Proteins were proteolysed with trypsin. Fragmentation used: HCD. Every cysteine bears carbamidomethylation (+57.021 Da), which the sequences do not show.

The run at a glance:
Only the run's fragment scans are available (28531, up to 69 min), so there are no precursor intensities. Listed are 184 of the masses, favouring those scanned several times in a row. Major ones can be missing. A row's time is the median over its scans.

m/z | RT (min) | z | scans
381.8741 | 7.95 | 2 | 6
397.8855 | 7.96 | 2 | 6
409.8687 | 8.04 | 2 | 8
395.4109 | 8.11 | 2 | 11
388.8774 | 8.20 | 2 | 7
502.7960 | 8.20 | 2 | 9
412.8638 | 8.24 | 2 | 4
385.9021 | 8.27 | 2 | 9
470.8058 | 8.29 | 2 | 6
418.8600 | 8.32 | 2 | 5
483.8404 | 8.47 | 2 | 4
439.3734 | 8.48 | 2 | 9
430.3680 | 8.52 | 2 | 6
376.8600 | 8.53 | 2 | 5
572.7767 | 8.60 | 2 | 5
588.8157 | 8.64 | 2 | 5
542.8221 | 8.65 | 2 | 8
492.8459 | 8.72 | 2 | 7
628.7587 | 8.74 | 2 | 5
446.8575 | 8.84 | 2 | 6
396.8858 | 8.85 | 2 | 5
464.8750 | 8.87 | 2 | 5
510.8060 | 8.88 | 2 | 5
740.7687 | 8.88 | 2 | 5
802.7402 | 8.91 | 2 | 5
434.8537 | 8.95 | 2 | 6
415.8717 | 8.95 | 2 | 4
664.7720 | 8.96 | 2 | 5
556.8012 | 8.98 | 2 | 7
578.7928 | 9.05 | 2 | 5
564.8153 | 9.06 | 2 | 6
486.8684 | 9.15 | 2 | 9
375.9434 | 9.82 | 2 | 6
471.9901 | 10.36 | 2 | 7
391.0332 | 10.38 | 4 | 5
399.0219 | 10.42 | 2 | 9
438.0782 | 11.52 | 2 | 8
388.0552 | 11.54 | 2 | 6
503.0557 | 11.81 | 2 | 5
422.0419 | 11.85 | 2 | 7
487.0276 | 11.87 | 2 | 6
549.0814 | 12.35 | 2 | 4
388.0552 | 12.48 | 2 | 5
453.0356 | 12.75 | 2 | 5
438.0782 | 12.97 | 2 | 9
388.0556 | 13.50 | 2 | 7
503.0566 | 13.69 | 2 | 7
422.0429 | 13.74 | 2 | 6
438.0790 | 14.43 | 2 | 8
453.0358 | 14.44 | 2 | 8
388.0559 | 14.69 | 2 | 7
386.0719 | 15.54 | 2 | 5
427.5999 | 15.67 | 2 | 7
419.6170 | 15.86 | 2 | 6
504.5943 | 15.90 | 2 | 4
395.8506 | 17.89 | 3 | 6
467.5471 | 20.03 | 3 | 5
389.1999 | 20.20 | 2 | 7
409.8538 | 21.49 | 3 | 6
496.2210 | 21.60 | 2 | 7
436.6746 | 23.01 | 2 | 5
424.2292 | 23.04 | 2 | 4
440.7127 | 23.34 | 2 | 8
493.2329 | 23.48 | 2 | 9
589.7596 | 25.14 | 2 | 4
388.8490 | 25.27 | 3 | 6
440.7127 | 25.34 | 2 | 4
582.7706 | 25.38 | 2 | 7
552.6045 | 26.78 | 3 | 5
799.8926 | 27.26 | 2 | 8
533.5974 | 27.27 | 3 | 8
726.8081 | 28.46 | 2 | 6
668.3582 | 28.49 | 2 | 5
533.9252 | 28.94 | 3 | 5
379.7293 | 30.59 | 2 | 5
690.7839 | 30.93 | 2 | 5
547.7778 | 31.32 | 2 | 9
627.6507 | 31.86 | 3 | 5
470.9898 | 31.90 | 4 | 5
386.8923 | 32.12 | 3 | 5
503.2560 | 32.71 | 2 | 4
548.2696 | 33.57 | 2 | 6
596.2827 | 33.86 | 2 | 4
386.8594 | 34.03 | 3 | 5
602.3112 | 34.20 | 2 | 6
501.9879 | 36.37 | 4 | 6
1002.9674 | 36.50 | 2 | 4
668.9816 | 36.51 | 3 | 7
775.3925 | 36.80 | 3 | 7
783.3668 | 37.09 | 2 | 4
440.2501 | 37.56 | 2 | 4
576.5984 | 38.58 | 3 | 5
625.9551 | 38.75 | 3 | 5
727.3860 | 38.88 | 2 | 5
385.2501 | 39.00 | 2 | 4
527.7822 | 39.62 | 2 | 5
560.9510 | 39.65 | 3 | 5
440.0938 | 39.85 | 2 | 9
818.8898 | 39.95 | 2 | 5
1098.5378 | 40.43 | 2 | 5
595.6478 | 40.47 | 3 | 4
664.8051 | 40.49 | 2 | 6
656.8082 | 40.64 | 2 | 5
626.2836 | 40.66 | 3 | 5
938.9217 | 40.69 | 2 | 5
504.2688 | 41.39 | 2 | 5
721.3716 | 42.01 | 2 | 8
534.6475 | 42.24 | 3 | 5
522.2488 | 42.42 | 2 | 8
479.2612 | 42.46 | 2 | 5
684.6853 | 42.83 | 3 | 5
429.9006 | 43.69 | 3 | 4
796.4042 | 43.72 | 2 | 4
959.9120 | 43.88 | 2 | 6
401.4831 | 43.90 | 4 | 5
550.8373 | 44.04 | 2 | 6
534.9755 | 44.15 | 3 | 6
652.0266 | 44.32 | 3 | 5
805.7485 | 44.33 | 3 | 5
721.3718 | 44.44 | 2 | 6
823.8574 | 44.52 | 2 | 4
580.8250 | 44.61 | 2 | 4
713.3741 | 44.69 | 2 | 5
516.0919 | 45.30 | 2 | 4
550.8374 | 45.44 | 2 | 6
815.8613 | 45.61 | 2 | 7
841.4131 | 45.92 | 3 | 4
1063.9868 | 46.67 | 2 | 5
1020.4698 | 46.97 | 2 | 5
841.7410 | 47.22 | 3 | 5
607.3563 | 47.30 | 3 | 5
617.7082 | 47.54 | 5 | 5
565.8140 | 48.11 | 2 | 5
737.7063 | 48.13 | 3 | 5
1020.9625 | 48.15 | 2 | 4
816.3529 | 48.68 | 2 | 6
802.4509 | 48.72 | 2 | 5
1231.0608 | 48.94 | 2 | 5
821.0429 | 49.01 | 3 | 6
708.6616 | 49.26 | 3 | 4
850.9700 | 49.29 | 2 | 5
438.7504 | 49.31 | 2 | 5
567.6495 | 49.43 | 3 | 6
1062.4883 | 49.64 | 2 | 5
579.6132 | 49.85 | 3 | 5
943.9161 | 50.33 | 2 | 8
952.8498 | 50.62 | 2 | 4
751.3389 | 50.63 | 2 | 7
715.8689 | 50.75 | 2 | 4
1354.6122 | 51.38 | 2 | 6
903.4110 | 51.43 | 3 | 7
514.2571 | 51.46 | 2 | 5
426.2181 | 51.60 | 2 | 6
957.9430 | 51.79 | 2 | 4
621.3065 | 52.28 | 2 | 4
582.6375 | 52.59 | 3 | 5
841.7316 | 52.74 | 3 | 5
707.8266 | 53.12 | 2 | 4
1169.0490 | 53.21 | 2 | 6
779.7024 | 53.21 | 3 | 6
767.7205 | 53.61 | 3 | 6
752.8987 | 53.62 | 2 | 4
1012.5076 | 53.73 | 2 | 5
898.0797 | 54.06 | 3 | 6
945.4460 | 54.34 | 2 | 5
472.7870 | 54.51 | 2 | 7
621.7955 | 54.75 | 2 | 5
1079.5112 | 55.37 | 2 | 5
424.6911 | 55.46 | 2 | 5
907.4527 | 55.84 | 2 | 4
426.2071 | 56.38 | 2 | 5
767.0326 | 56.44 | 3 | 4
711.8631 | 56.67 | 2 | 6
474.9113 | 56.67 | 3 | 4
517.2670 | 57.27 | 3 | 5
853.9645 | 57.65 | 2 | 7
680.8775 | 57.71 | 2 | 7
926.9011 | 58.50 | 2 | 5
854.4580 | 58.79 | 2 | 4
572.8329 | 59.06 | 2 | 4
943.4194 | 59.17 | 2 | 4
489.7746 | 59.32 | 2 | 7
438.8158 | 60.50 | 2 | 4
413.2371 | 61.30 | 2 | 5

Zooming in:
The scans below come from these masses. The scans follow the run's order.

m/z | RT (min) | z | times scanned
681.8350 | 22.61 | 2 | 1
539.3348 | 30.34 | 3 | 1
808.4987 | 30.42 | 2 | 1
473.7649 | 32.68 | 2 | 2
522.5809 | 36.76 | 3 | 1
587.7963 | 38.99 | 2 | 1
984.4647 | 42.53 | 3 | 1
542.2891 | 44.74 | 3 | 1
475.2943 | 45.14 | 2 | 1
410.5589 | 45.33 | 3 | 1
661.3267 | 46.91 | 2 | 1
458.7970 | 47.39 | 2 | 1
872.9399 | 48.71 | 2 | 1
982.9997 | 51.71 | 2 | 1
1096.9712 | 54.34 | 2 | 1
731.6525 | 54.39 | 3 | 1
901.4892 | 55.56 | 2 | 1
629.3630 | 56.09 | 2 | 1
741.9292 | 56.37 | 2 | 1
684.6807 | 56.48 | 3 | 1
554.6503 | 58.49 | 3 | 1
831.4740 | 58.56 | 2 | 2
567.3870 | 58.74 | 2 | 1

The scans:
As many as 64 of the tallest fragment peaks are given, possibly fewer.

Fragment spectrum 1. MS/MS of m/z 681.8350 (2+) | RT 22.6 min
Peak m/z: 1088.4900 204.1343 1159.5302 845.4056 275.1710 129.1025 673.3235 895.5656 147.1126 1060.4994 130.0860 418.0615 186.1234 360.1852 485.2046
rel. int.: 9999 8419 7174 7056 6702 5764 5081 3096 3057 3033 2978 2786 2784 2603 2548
Sequence: RQQTTTEGGEAGK
Assignment confidence: probable
Next best: none
Matched peaks:
y1	147.1126
y2	204.1343
y3	275.1710
b7	845.4056
b10	1088.4900
b11	1159.5302
y1-H2O	129.1025
y1-NH3	130.0860
y2-H2O	186.1234
y11-H2O	1060.4994
precursor-NH3^2	673.3235

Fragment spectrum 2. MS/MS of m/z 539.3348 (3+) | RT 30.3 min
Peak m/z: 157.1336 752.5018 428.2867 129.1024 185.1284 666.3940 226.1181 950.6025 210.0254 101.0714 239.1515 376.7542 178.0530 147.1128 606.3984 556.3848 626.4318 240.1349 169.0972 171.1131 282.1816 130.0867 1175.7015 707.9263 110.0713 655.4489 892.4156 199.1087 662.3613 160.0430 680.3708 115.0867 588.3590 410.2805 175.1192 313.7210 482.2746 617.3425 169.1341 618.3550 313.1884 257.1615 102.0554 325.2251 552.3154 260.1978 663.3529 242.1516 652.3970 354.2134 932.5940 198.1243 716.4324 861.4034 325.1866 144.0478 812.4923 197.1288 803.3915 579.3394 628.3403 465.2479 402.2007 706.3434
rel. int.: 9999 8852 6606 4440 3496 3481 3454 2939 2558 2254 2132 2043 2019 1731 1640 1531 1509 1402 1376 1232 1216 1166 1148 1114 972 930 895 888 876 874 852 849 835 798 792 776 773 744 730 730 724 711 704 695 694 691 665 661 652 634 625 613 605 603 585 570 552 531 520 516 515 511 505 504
Sequence: ALQKPQPTPVKPAIK
Assignment confidence: confident
Next best: none
Matched peaks:
y1	147.1128
y2	260.1978
y4	428.2867
y5	556.3848
y6	655.4489
y7	752.5018
y7^2	376.7542
y9	950.6025
y11	1175.7015
y11^2	588.3590
y13^2	716.4324
b2	185.1284
b3	313.1884
b6	666.3940
y1-H2O	129.1024
y1-NH3	130.0867
y9-H2O	932.5940
y13-NH3^2	707.9263
b6-NH3^2	325.1866
a2	157.1336
int PA	169.0972
int PV-CO	169.1341
int PT-CO	171.1131
int PV	197.1288
int PQ-CO	198.1243
int PT	199.1087
int PQ	226.1181
int LQ	242.1516
int QK	257.1615
int PAI	282.1816
int PVK	325.2251
int QKP	354.2134
int QKPQ	482.2746
int PVKPAI	606.3984
imm Q	101.0714

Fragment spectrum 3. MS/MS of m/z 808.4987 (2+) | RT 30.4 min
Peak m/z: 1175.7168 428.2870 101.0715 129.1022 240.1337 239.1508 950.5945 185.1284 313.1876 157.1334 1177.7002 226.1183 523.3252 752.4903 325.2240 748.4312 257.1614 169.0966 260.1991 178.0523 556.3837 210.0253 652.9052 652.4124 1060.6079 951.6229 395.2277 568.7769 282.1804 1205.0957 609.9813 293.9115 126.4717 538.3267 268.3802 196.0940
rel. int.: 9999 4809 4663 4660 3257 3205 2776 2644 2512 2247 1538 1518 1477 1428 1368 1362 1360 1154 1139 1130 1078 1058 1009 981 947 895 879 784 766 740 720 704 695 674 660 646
The same neutral mass as scan 2, at another charge and at about the same time. Recurring here: that scan's b2, b3, y2, y4, y5, y7, y9 and y11.
Sequence: ALQKPQPTPVKPAIK
Assignment confidence: confident
Next best: none
Matched peaks:
y2	260.1991
y4	428.2870
y5	556.3837
y7	752.4903
y9	950.5945
y11	1175.7168
y12^2	652.4124
b2	185.1284
b3	313.1876
b5	538.3267
b10	1060.6079
y1-H2O	129.1022
a2	157.1334
int PA	169.0966
int PQ	226.1183
int QK	257.1614
int PAI	282.1804
int PVK	325.2240
int PTPV	395.2277
int PTPVK	523.3252
imm Q	101.0715

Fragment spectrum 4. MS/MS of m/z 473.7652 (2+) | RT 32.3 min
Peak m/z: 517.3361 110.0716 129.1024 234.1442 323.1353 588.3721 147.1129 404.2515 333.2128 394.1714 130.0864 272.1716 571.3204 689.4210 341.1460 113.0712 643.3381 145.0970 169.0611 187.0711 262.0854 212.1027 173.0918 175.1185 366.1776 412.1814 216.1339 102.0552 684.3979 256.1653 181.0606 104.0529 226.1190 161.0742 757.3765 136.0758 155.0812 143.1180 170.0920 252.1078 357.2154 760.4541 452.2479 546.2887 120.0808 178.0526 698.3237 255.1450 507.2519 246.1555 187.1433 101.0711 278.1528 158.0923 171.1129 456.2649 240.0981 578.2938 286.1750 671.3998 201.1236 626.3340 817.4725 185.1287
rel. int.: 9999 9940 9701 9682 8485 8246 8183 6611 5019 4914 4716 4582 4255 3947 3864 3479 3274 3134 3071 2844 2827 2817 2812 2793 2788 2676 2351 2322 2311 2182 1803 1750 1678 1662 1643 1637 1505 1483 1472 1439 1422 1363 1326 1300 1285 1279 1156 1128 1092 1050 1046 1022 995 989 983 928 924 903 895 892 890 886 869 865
Sequence: EGATALAVSK
Assignment confidence: confident
Next best: none
Matched peaks:
y1	147.1129
y2	234.1442
y3	333.2128
y4	404.2515
y5	517.3361
y6	588.3721
y7	689.4210
y8	760.4541
y9	817.4725
b2	187.0711
y1-H2O	129.1024
y1-NH3	130.0864
y2-H2O	216.1339
y6-NH3^2	286.1750
y7-H2O	671.3998
b2-H2O	169.0611
b3-H2O	240.0981
b4-H2O	341.1460
b5-H2O	412.1814
a1	102.0552
int AV-CO	143.1180
int AT-CO	145.0970
int AT-H2O	155.0812
int AV	171.1129
int AT	173.0918
int AL	185.1287
int ALA	256.1653
int ATAL	357.2154

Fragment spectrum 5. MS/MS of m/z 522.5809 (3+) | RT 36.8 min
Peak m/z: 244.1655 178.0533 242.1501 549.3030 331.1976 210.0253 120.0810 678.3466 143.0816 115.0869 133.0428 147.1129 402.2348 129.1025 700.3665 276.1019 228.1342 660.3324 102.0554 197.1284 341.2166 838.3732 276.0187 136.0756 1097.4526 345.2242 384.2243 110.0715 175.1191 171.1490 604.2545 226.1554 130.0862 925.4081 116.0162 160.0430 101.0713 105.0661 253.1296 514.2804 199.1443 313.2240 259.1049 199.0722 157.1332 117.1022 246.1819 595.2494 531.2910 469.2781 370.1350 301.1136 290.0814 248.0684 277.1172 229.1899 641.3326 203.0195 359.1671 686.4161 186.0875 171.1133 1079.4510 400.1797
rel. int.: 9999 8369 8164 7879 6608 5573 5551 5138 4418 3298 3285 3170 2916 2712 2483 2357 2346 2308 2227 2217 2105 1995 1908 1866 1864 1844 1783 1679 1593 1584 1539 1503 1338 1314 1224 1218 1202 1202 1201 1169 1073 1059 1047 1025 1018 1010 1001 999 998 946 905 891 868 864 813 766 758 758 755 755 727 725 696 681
Sequence: AAVVQGDSCEFASPK
Assignment confidence: confident
Next best: none
Matched peaks:
y1	147.1129
y2	244.1655
y3	331.1976
y4	402.2348
y5	549.3030
y6	678.3466
y7	838.3732
y8	925.4081
y10	1097.4526
b2	143.0816
b3	242.1501
b4	341.2166
b5	469.2781
y1-H2O	129.1025
y1-NH3	130.0862
y2-H2O	226.1554
y4-H2O	384.2243
y5-H2O	531.2910
y6-H2O	660.3324
y10-H2O	1079.4510
y11-H2O^2	604.2545
a2	115.0869
a4	313.2240
int AV	171.1133
int VV-CO	171.1490
int QG	186.0875
int VV	199.1443
int VQ	228.1342
int SC	248.0684
int EF	277.1172
int CE	290.0814
int QGD	301.1136
int VQGD	400.1797
imm Q	101.0713
imm E	102.0554
imm F	120.0810
imm C(cam)	133.0428

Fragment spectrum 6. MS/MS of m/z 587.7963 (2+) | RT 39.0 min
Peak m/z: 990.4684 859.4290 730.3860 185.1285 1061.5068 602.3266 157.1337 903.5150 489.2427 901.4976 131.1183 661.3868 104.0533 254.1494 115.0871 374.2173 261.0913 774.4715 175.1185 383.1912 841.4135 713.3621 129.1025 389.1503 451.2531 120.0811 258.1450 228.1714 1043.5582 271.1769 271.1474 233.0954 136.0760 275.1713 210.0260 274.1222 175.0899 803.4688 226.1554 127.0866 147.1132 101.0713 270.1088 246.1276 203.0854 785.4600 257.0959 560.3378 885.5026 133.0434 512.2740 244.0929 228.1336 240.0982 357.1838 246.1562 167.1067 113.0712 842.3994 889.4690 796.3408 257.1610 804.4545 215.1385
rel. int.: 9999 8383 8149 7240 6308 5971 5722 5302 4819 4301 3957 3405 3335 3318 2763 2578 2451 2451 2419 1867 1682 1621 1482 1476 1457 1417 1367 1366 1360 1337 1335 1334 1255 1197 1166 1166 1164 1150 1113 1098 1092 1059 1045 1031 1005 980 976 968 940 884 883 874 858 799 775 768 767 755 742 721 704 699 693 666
Sequence: IAMEQLDQAR
Assignment confidence: confident
Next best: none
Matched peaks:
y1	175.1185
y2	246.1562
y3	374.2173
y4	489.2427
y5	602.3266
y6	730.3860
y7	859.4290
y8	990.4684
y9	1061.5068
b2	185.1285
y6-NH3	713.3621
y7-H2O	841.4135
y7-NH3	842.3994
a2	157.1337
int AM-CO	175.0899
int AM	203.0854
int ME-CO	233.0954
int DQ	244.0929
int ME	261.0913
int MEQ	389.1503
imm Q	101.0713
imm M	104.0533

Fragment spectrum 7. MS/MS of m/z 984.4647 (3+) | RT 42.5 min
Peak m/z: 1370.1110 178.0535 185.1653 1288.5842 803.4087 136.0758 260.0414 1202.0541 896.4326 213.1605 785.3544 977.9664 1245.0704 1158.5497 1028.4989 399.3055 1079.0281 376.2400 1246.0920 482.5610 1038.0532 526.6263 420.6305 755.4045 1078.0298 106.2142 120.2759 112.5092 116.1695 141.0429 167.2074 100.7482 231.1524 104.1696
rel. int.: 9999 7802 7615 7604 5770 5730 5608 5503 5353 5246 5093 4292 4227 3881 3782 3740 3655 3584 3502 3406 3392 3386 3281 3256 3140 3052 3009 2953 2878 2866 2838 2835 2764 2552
Sequence: LVYSSSCTVYGEPERLPIDEGHETGR
Assignment confidence: probable
Next best: none
Matched peaks:
y7	785.3544
y14^2	803.4087
y16^2	896.4326
y17^2	977.9664
y19^2	1078.0298
y22^2	1245.0704
y23^2	1288.5842
y24^2	1370.1110
b2	213.1605
a2	185.1653
imm Y	136.0758

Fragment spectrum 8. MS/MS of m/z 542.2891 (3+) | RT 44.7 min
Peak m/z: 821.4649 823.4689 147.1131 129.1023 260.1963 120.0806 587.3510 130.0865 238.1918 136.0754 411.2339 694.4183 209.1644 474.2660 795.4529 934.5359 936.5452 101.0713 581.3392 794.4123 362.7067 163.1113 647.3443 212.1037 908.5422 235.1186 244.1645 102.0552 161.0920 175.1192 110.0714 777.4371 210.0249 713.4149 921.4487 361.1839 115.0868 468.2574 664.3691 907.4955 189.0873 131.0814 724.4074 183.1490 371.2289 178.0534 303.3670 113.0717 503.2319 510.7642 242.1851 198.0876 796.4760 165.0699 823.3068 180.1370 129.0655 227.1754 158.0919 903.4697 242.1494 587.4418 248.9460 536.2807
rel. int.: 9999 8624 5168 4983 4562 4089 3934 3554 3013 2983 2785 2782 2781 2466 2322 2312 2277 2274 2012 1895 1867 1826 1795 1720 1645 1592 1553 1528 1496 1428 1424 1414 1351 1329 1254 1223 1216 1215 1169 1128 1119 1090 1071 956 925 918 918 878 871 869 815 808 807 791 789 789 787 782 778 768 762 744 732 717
Sequence: TSNM(+15.99)QIIPHLLGER
Assignment confidence: confident
Next best: none
Matched peaks:
y1	175.1192
y3	361.1839
y4	474.2660
y5	587.3510
y6	724.4074
y6^2	362.7067
y7	821.4649
y7^2	411.2339
y8	934.5359
b2	189.0873
y1-NH3	158.0919
a2	161.0920
precursor-H2O^3	536.2807
imm Q	101.0713
imm E	102.0552
imm H	110.0714

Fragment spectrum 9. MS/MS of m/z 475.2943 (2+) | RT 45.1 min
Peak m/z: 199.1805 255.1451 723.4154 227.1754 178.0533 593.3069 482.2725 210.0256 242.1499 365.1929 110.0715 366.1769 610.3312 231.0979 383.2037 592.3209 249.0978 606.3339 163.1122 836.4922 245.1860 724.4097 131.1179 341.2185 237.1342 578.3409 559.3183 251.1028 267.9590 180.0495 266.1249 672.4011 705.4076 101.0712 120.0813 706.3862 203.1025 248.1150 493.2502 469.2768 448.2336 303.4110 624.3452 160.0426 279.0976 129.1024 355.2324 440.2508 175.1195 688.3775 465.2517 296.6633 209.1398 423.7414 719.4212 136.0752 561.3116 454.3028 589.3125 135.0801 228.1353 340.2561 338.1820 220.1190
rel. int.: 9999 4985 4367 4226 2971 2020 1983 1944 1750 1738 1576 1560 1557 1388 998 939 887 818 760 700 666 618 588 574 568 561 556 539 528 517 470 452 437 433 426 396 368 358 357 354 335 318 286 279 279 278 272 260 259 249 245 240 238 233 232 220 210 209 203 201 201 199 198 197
Sequence: LLLQVQHV
Assignment confidence: possible
Next best: LILQVQHV, possible
Matched peaks, taking the likeliest candidate:
y2	255.1451
y3	383.2037
y4	482.2725
y5	610.3312
y6	723.4154
y7	836.4922
b2	227.1754
b3	340.2561
y2-H2O	237.1342
y3-H2O	365.1929
y3-NH3	366.1769
y5-NH3	593.3069
y6-NH3	706.3862
a2	199.1805
int QV	228.1353
int LQ	242.1499
int QH	266.1249
int LQV	341.2185
int LLQ	355.2324
int LLQV	454.3028
int LQVQ	469.2768
int QVQH	493.2502
imm Q	101.0712
imm H	110.0715

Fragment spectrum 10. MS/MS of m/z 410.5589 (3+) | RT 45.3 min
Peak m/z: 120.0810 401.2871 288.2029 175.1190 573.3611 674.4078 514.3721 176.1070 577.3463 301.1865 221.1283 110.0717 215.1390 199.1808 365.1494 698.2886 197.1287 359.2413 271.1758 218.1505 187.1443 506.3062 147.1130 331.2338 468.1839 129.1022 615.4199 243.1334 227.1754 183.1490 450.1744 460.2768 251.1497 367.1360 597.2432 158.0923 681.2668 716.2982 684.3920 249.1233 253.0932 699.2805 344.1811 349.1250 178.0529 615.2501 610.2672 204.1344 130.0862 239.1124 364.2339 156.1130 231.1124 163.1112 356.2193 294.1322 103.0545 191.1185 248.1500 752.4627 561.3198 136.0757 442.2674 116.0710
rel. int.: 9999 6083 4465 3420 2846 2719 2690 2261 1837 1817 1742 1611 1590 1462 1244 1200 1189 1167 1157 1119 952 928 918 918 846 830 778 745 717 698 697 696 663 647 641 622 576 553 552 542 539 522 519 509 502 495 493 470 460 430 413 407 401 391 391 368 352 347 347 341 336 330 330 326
Sequence: NDHTFTLILR
Assignment confidence: confident
Next best: none
Matched peaks:
y1	175.1190
y2	288.2029
y3	401.2871
y4	514.3721
y5	615.4199
b3	367.1360
b4	468.1839
b5	615.2501
b6	716.2982
y1-NH3	158.0923
y2-NH3	271.1758
b3-H2O	349.1250
b4-H2O	450.1744
b5-H2O	597.2432
b6-H2O	698.2886
int TL-CO	187.1443
int TL-H2O	197.1287
int LI-CO	199.1808
int TL	215.1390
int TF-CO	221.1283
int LI	227.1754
int TF-H2O	231.1124
int HT	239.1124
int TF	249.1233
int DH	253.0932
imm H	110.0717
imm F	120.0810

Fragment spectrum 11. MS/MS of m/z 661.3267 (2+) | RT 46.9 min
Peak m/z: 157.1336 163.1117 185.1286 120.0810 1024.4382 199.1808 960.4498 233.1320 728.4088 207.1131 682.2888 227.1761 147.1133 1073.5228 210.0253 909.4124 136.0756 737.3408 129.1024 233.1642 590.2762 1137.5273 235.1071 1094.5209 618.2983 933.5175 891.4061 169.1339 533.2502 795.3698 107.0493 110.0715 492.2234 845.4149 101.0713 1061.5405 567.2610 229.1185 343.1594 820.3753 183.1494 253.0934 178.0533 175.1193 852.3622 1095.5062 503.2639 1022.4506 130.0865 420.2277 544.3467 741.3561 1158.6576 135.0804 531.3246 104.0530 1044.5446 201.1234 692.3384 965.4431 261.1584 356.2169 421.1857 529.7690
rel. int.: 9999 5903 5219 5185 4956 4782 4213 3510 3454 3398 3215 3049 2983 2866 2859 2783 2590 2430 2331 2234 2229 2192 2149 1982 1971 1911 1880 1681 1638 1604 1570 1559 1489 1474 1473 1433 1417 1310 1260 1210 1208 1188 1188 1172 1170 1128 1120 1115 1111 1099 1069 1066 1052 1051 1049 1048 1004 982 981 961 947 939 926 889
Sequence: AIIDNIDM(+15.99)CIK
Assignment confidence: confident
Next best: none
Matched peaks:
y1	147.1133
y3	420.2277
y4	567.2610
y5	682.2888
y6	795.3698
y7	909.4124
y8	1024.4382
y9	1137.5273
b2	185.1286
y1-H2O	129.1024
y1-NH3	130.0865
y4-CH4SO	503.2639
y7-CH4SO	845.4149
y7-H2O	891.4061
y8-CH4SO	960.4498
y9-CH4SO	1073.5228
a2	157.1336
int IDN	343.1594
imm M	104.0530
Probable second peptide in the scan: ILELCSIACNK, charge 2, m/z 660.84; its peaks: b2 227.1761, b3 356.2169, y3 421.1857, y4 492.2234, y6 692.3384

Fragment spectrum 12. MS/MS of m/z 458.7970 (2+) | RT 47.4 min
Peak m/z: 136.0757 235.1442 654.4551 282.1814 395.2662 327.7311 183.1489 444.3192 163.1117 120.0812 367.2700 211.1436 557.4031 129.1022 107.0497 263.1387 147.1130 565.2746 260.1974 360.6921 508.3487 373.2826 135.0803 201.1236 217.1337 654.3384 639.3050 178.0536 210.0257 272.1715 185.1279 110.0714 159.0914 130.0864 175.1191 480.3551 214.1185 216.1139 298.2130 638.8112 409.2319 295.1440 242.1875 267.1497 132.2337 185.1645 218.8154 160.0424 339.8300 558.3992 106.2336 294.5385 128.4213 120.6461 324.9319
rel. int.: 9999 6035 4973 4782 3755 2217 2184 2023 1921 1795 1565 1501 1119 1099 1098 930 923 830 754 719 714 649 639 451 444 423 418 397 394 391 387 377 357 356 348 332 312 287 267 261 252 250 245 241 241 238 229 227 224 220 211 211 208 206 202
Sequence: VYPIAIIK
Assignment confidence: probable
Next best: none
Matched peaks:
y1	147.1130
y2	260.1974
y3	373.2826
y4	444.3192
y5	557.4031
y6	654.4551
y6^2	327.7311
b2	263.1387
y1-H2O	129.1022
y1-NH3	130.0864
y2-H2O	242.1875
a2	235.1442
int PI-CO	183.1489
int IA	185.1279
int PI	211.1436
int PIA	282.1814
int IAI	298.2130
int PIAI	395.2662
int PIAII	508.3487
imm Y	136.0757

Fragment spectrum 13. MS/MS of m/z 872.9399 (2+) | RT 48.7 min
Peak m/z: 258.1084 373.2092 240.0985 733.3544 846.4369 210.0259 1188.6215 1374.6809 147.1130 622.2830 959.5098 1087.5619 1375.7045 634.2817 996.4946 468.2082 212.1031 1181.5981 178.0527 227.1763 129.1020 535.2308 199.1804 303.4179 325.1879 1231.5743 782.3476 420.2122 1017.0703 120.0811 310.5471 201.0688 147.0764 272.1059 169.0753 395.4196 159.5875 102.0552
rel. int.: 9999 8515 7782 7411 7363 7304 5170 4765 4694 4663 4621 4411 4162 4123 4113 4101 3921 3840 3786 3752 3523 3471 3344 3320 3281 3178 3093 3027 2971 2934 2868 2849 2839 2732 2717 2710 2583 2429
Sequence: EQIDATQLIVCTPEK
Assignment confidence: confident
Next best: none
Matched peaks:
y1	147.1130
y3	373.2092
y5	634.2817
y6	733.3544
y7	846.4369
y8	959.5098
y9	1087.5619
y10	1188.6215
y12	1374.6809
b2	258.1084
y1-H2O	129.1020
b2-H2O	240.0985
b4-H2O	468.2082
a1	102.0552
int LI-CO	199.1804
int LI	227.1763

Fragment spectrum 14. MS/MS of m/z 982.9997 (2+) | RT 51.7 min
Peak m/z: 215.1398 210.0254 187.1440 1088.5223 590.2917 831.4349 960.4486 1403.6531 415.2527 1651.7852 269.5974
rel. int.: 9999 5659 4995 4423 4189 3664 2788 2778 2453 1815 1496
Sequence: TLVTFSDIQELQSNNQK
Assignment confidence: probable
Next best: none
Matched peaks:
y5	590.2917
y7	831.4349
y9	1088.5223
y12	1403.6531
y14	1651.7852
b2	215.1398
b4	415.2527
a2	187.1440

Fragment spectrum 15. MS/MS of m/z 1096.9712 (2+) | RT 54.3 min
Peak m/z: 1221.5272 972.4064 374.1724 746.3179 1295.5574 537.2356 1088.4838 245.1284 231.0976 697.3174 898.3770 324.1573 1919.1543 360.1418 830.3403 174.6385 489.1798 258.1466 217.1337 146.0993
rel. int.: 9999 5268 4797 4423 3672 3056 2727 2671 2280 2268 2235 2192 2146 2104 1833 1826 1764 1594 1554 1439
Sequence: TEEEKEPEPPEPFEYLDD
Assignment confidence: probable
Next best: none
Matched peaks:
y7	898.3770
y10	1221.5272
b2	231.0976
b3	360.1418
b4	489.1798
b6	746.3179
b8	972.4064
b11	1295.5574
int PF-CO	217.1337
int PF	245.1284
int EPF	374.1724
int PFEY	537.2356
int PPEPFE	697.3174

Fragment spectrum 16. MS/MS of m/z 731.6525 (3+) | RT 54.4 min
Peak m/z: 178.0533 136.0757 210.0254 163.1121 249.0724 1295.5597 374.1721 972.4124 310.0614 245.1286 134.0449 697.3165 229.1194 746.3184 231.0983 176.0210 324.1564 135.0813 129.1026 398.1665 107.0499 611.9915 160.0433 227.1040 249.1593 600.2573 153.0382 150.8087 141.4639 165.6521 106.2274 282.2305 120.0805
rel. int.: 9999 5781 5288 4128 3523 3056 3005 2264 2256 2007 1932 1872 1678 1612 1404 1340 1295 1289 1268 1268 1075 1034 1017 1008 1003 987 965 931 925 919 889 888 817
Same neutral mass as scan 15, at another charge and at about the same time. The peaks in common include scan 15's b2, b6, b8 and b11.
Sequence: TEEEKEPEPPEPFEYLDD
Assignment confidence: probable
Next best: none
Matched peaks:
y1	134.0449
y2	249.0724
b2	231.0983
b6	746.3184
b8	972.4124
b11	1295.5597
b5-NH3	600.2573
int PEP	324.1564
int EPF	374.1721
int PPEPFE	697.3165
imm F	120.0805
imm Y	136.0757

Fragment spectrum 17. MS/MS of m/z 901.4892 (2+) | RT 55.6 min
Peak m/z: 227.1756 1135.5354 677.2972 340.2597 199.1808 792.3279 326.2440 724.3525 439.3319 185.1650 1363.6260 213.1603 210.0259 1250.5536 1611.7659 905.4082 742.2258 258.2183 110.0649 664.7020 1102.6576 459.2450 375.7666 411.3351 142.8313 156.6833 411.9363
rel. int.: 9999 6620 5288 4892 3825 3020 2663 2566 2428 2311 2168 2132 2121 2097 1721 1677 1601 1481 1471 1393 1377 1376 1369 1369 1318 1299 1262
Sequence: LLIVLDPAQDHQPITE
Assignment confidence: probable
Next best: none
Matched peaks:
y4	459.2450
y6	724.3525
y10	1135.5354
y11	1250.5536
y12	1363.6260
b2	227.1756
b3	340.2597
b4	439.3319
a2	199.1808
a4	411.3351
int IV-CO	185.1650
int IV	213.1603
int LIV	326.2440
int PAQDHQ	677.2972

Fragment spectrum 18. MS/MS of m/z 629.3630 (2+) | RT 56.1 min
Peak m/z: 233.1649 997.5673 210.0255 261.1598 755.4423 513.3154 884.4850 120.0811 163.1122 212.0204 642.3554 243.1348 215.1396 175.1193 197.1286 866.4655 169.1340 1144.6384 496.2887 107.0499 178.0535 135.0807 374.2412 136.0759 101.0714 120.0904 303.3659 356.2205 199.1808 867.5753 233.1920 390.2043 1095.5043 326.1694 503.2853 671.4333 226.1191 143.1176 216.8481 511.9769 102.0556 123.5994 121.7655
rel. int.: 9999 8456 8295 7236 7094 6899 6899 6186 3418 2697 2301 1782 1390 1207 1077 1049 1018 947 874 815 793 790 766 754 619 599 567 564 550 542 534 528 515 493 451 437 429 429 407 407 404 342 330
Sequence: LFLELEPQLR
Assignment confidence: confident
Next best: none
Matched peaks:
y1	175.1193
y4	513.3154
y5	642.3554
y6	755.4423
y7	884.4850
y8	997.5673
y9	1144.6384
b2	261.1598
b3	374.2412
b4	503.2853
y4-NH3	496.2887
y7-H2O	866.4655
a2	233.1649
int LE-CO	215.1396
int PQ	226.1191
int LE	243.1348
int LEL	356.2205
int FLE	390.2043
imm Q	101.0714
imm E	102.0556
imm F	120.0811

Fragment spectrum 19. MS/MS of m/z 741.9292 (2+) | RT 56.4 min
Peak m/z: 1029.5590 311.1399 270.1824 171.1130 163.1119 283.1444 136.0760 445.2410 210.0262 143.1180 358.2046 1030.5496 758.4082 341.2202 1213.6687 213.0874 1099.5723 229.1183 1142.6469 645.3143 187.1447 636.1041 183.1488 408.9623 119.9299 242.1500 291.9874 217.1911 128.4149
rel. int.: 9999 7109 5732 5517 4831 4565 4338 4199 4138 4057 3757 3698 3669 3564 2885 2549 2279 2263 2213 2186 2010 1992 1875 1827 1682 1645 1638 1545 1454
Sequence: GLVALGTLLAESPNK
Assignment confidence: confident
Next best: none
Matched peaks:
y3	358.2046
y4	445.2410
y6	645.3143
y7	758.4082
y10	1029.5590
y11	1142.6469
y12	1213.6687
b2	171.1130
b3	270.1824
b4	341.2202
a2	143.1180
int ALG	242.1500

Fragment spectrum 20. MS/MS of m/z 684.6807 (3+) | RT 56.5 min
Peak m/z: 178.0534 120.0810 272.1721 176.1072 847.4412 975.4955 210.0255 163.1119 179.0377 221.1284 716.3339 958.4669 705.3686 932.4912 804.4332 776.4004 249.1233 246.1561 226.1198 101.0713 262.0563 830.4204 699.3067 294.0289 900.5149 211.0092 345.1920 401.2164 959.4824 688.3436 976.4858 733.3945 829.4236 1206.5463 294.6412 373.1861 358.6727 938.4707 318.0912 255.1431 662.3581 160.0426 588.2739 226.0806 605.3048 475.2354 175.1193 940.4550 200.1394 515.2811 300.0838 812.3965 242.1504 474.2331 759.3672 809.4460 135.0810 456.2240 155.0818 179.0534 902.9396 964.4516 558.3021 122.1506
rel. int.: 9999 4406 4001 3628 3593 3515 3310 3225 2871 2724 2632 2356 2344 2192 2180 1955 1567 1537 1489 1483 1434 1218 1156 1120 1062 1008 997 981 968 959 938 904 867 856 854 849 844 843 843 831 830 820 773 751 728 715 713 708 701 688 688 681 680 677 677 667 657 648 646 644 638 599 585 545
Sequence: FTPGAFTNQIQAAFR(+0.98)EPR
Assignment confidence: probable
Next best: none
Matched peaks:
y1	175.1193
y2	272.1721
y3	401.2164
y4	558.3021
y5	705.3686
y6	776.4004
y7	847.4412
y8	975.4955
b2	249.1233
b5	474.2331
b9	964.4516
y2-NH3	255.1431
y5-NH3	688.3436
y6-NH3	759.3672
y7-H2O	829.4236
y7-NH3	830.4204
y8-NH3	958.4669
b5-H2O	456.2240
a2	221.1284
int PGA	226.1198
int PGAF	373.1861
int PGAFTN	588.2739
imm Q	101.0713
imm F	120.0810

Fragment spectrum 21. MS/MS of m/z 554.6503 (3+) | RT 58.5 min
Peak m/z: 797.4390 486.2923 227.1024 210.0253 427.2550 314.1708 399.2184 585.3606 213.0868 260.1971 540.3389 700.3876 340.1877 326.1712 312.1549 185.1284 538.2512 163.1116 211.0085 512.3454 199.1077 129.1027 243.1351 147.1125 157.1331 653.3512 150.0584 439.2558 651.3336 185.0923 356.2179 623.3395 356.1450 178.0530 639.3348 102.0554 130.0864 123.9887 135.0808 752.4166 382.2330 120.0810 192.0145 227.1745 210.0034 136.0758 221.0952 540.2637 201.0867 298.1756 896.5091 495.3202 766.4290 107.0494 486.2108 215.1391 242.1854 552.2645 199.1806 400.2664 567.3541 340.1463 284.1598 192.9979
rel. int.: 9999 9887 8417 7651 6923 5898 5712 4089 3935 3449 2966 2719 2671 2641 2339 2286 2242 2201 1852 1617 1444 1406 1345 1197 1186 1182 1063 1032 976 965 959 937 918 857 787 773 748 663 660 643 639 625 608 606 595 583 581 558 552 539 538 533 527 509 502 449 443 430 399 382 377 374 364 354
Sequence: LAELIPEVPDVPELK
Assignment confidence: confident
Next best: none
Matched peaks:
y1	147.1125
y2	260.1971
y4	486.2923
y5	585.3606
y6	700.3876
y7	797.4390
y8	896.5091
b2	185.1284
b3	314.1708
b4	427.2550
b5	540.3389
b7	766.4290
y1-H2O	129.1027
y1-NH3	130.0864
y2-H2O	242.1854
y5-H2O	567.3541
a2	157.1331
a5	512.3454
int PD-CO	185.0923
int PE-CO	199.1077
int LI-CO	199.1806
int AE	201.0867
int PD	213.0868
int EL-CO	215.1391
int PE	227.1024
int LI	227.1745
int EL	243.1351
int VPD	312.1549
int PEV	326.1712
int IPE	340.1877
int ELI	356.2179
int IPEV	439.2558
int PEVPD	538.2512
int PDVPEL	651.3336
imm E	102.0554

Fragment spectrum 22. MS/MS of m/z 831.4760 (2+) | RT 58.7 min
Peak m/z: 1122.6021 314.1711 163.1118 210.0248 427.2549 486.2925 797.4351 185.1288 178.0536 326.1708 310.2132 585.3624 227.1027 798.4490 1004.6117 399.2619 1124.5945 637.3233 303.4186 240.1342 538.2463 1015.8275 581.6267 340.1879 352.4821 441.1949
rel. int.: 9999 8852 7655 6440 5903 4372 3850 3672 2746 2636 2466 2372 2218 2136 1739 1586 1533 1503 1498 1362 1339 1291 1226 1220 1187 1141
Same neutral mass as scan 21, in a different charge state and at about the same time. Shared peaks include that scan's b2, b3, b4, y4, y5 and y7.
Sequence: LAELIPEVPDVPELK
Assignment confidence: probable
Next best: none
Matched peaks:
y4	486.2925
y5	585.3624
y7	797.4351
y10	1122.6021
b2	185.1288
b3	314.1711
b4	427.2549
a4	399.2619
int PE	227.1027
int PEV	326.1708
int IPE	340.1879
int EVPD	441.1949
int PEVPDV	637.3233

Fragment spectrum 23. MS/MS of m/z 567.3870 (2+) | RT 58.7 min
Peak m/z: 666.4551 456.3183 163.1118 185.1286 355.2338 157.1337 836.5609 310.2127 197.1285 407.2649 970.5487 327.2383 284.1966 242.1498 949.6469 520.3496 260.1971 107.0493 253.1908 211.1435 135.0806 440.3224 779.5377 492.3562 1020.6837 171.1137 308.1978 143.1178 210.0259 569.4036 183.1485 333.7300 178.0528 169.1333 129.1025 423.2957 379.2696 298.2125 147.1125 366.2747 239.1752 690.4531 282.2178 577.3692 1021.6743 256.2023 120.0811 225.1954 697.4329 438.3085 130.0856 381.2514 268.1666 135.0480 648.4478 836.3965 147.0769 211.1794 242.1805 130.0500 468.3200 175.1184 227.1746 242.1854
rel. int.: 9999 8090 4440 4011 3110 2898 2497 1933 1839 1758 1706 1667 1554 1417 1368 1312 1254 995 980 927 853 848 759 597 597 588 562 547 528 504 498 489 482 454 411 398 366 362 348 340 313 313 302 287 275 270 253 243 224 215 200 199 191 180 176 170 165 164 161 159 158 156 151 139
Sequence: LALGIPLPVIK
Assignment confidence: confident
Next best: none
Matched peaks:
y1	147.1125
y2	260.1971
y4	456.3183
y5	569.4036
y6	666.4551
y6^2	333.7300
y7	779.5377
y8	836.5609
y9	949.6469
y10	1020.6837
b2	185.1286
b3	298.2125
b4	355.2338
b5	468.3200
y1-H2O	129.1025
y1-NH3	130.0856
y2-H2O	242.1854
y4-H2O	438.3085
a2	157.1337
a4	327.2383
a5	440.3224
int LG-CO	143.1178
int PV-CO	169.1333
int LG	171.1137
int IP-CO	183.1485
int PV	197.1285
int IP	211.1435
int ALG	242.1498
int GIP	268.1666
int LGI	284.1966
int PLP	308.1978
int LPV	310.2127
int LGIP	381.2514
int PLPV	407.2649
int LPVI	423.2957
int PLPVI	520.3496

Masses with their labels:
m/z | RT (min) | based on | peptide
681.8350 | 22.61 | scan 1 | RQQTTTEGGEAGK
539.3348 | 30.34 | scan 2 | ALQKPQPTPVKPAIK
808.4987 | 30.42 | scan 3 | ALQKPQPTPVKPAIK
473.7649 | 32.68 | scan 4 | EGATALAVSK
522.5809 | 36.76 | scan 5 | AAVVQGDSCEFASPK
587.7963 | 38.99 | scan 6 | IAMEQLDQAR
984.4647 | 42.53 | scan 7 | LVYSSSCTVYGEPERLPIDEGHETGR
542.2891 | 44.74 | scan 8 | TSNM(+15.99)QIIPHLLGER
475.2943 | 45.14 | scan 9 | LLLQVQHV (I or L uncertain)
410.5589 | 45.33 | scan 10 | NDHTFTLILR
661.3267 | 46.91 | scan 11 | AIIDNIDM(+15.99)CIK
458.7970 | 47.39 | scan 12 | VYPIAIIK
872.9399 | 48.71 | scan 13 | EQIDATQLIVCTPEK
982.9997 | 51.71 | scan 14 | TLVTFSDIQELQSNNQK
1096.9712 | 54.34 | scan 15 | TEEEKEPEPPEPFEYLDD
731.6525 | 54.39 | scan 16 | TEEEKEPEPPEPFEYLDD
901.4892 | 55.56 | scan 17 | LLIVLDPAQDHQPITE
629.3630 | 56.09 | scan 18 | LFLELEPQLR
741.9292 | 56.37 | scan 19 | GLVALGTLLAESPNK
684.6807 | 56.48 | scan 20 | FTPGAFTNQIQAAFR(+0.98)EPR
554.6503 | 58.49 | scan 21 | LAELIPEVPDVPELK
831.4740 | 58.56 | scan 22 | LAELIPEVPDVPELK
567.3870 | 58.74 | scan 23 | LALGIPLPVIK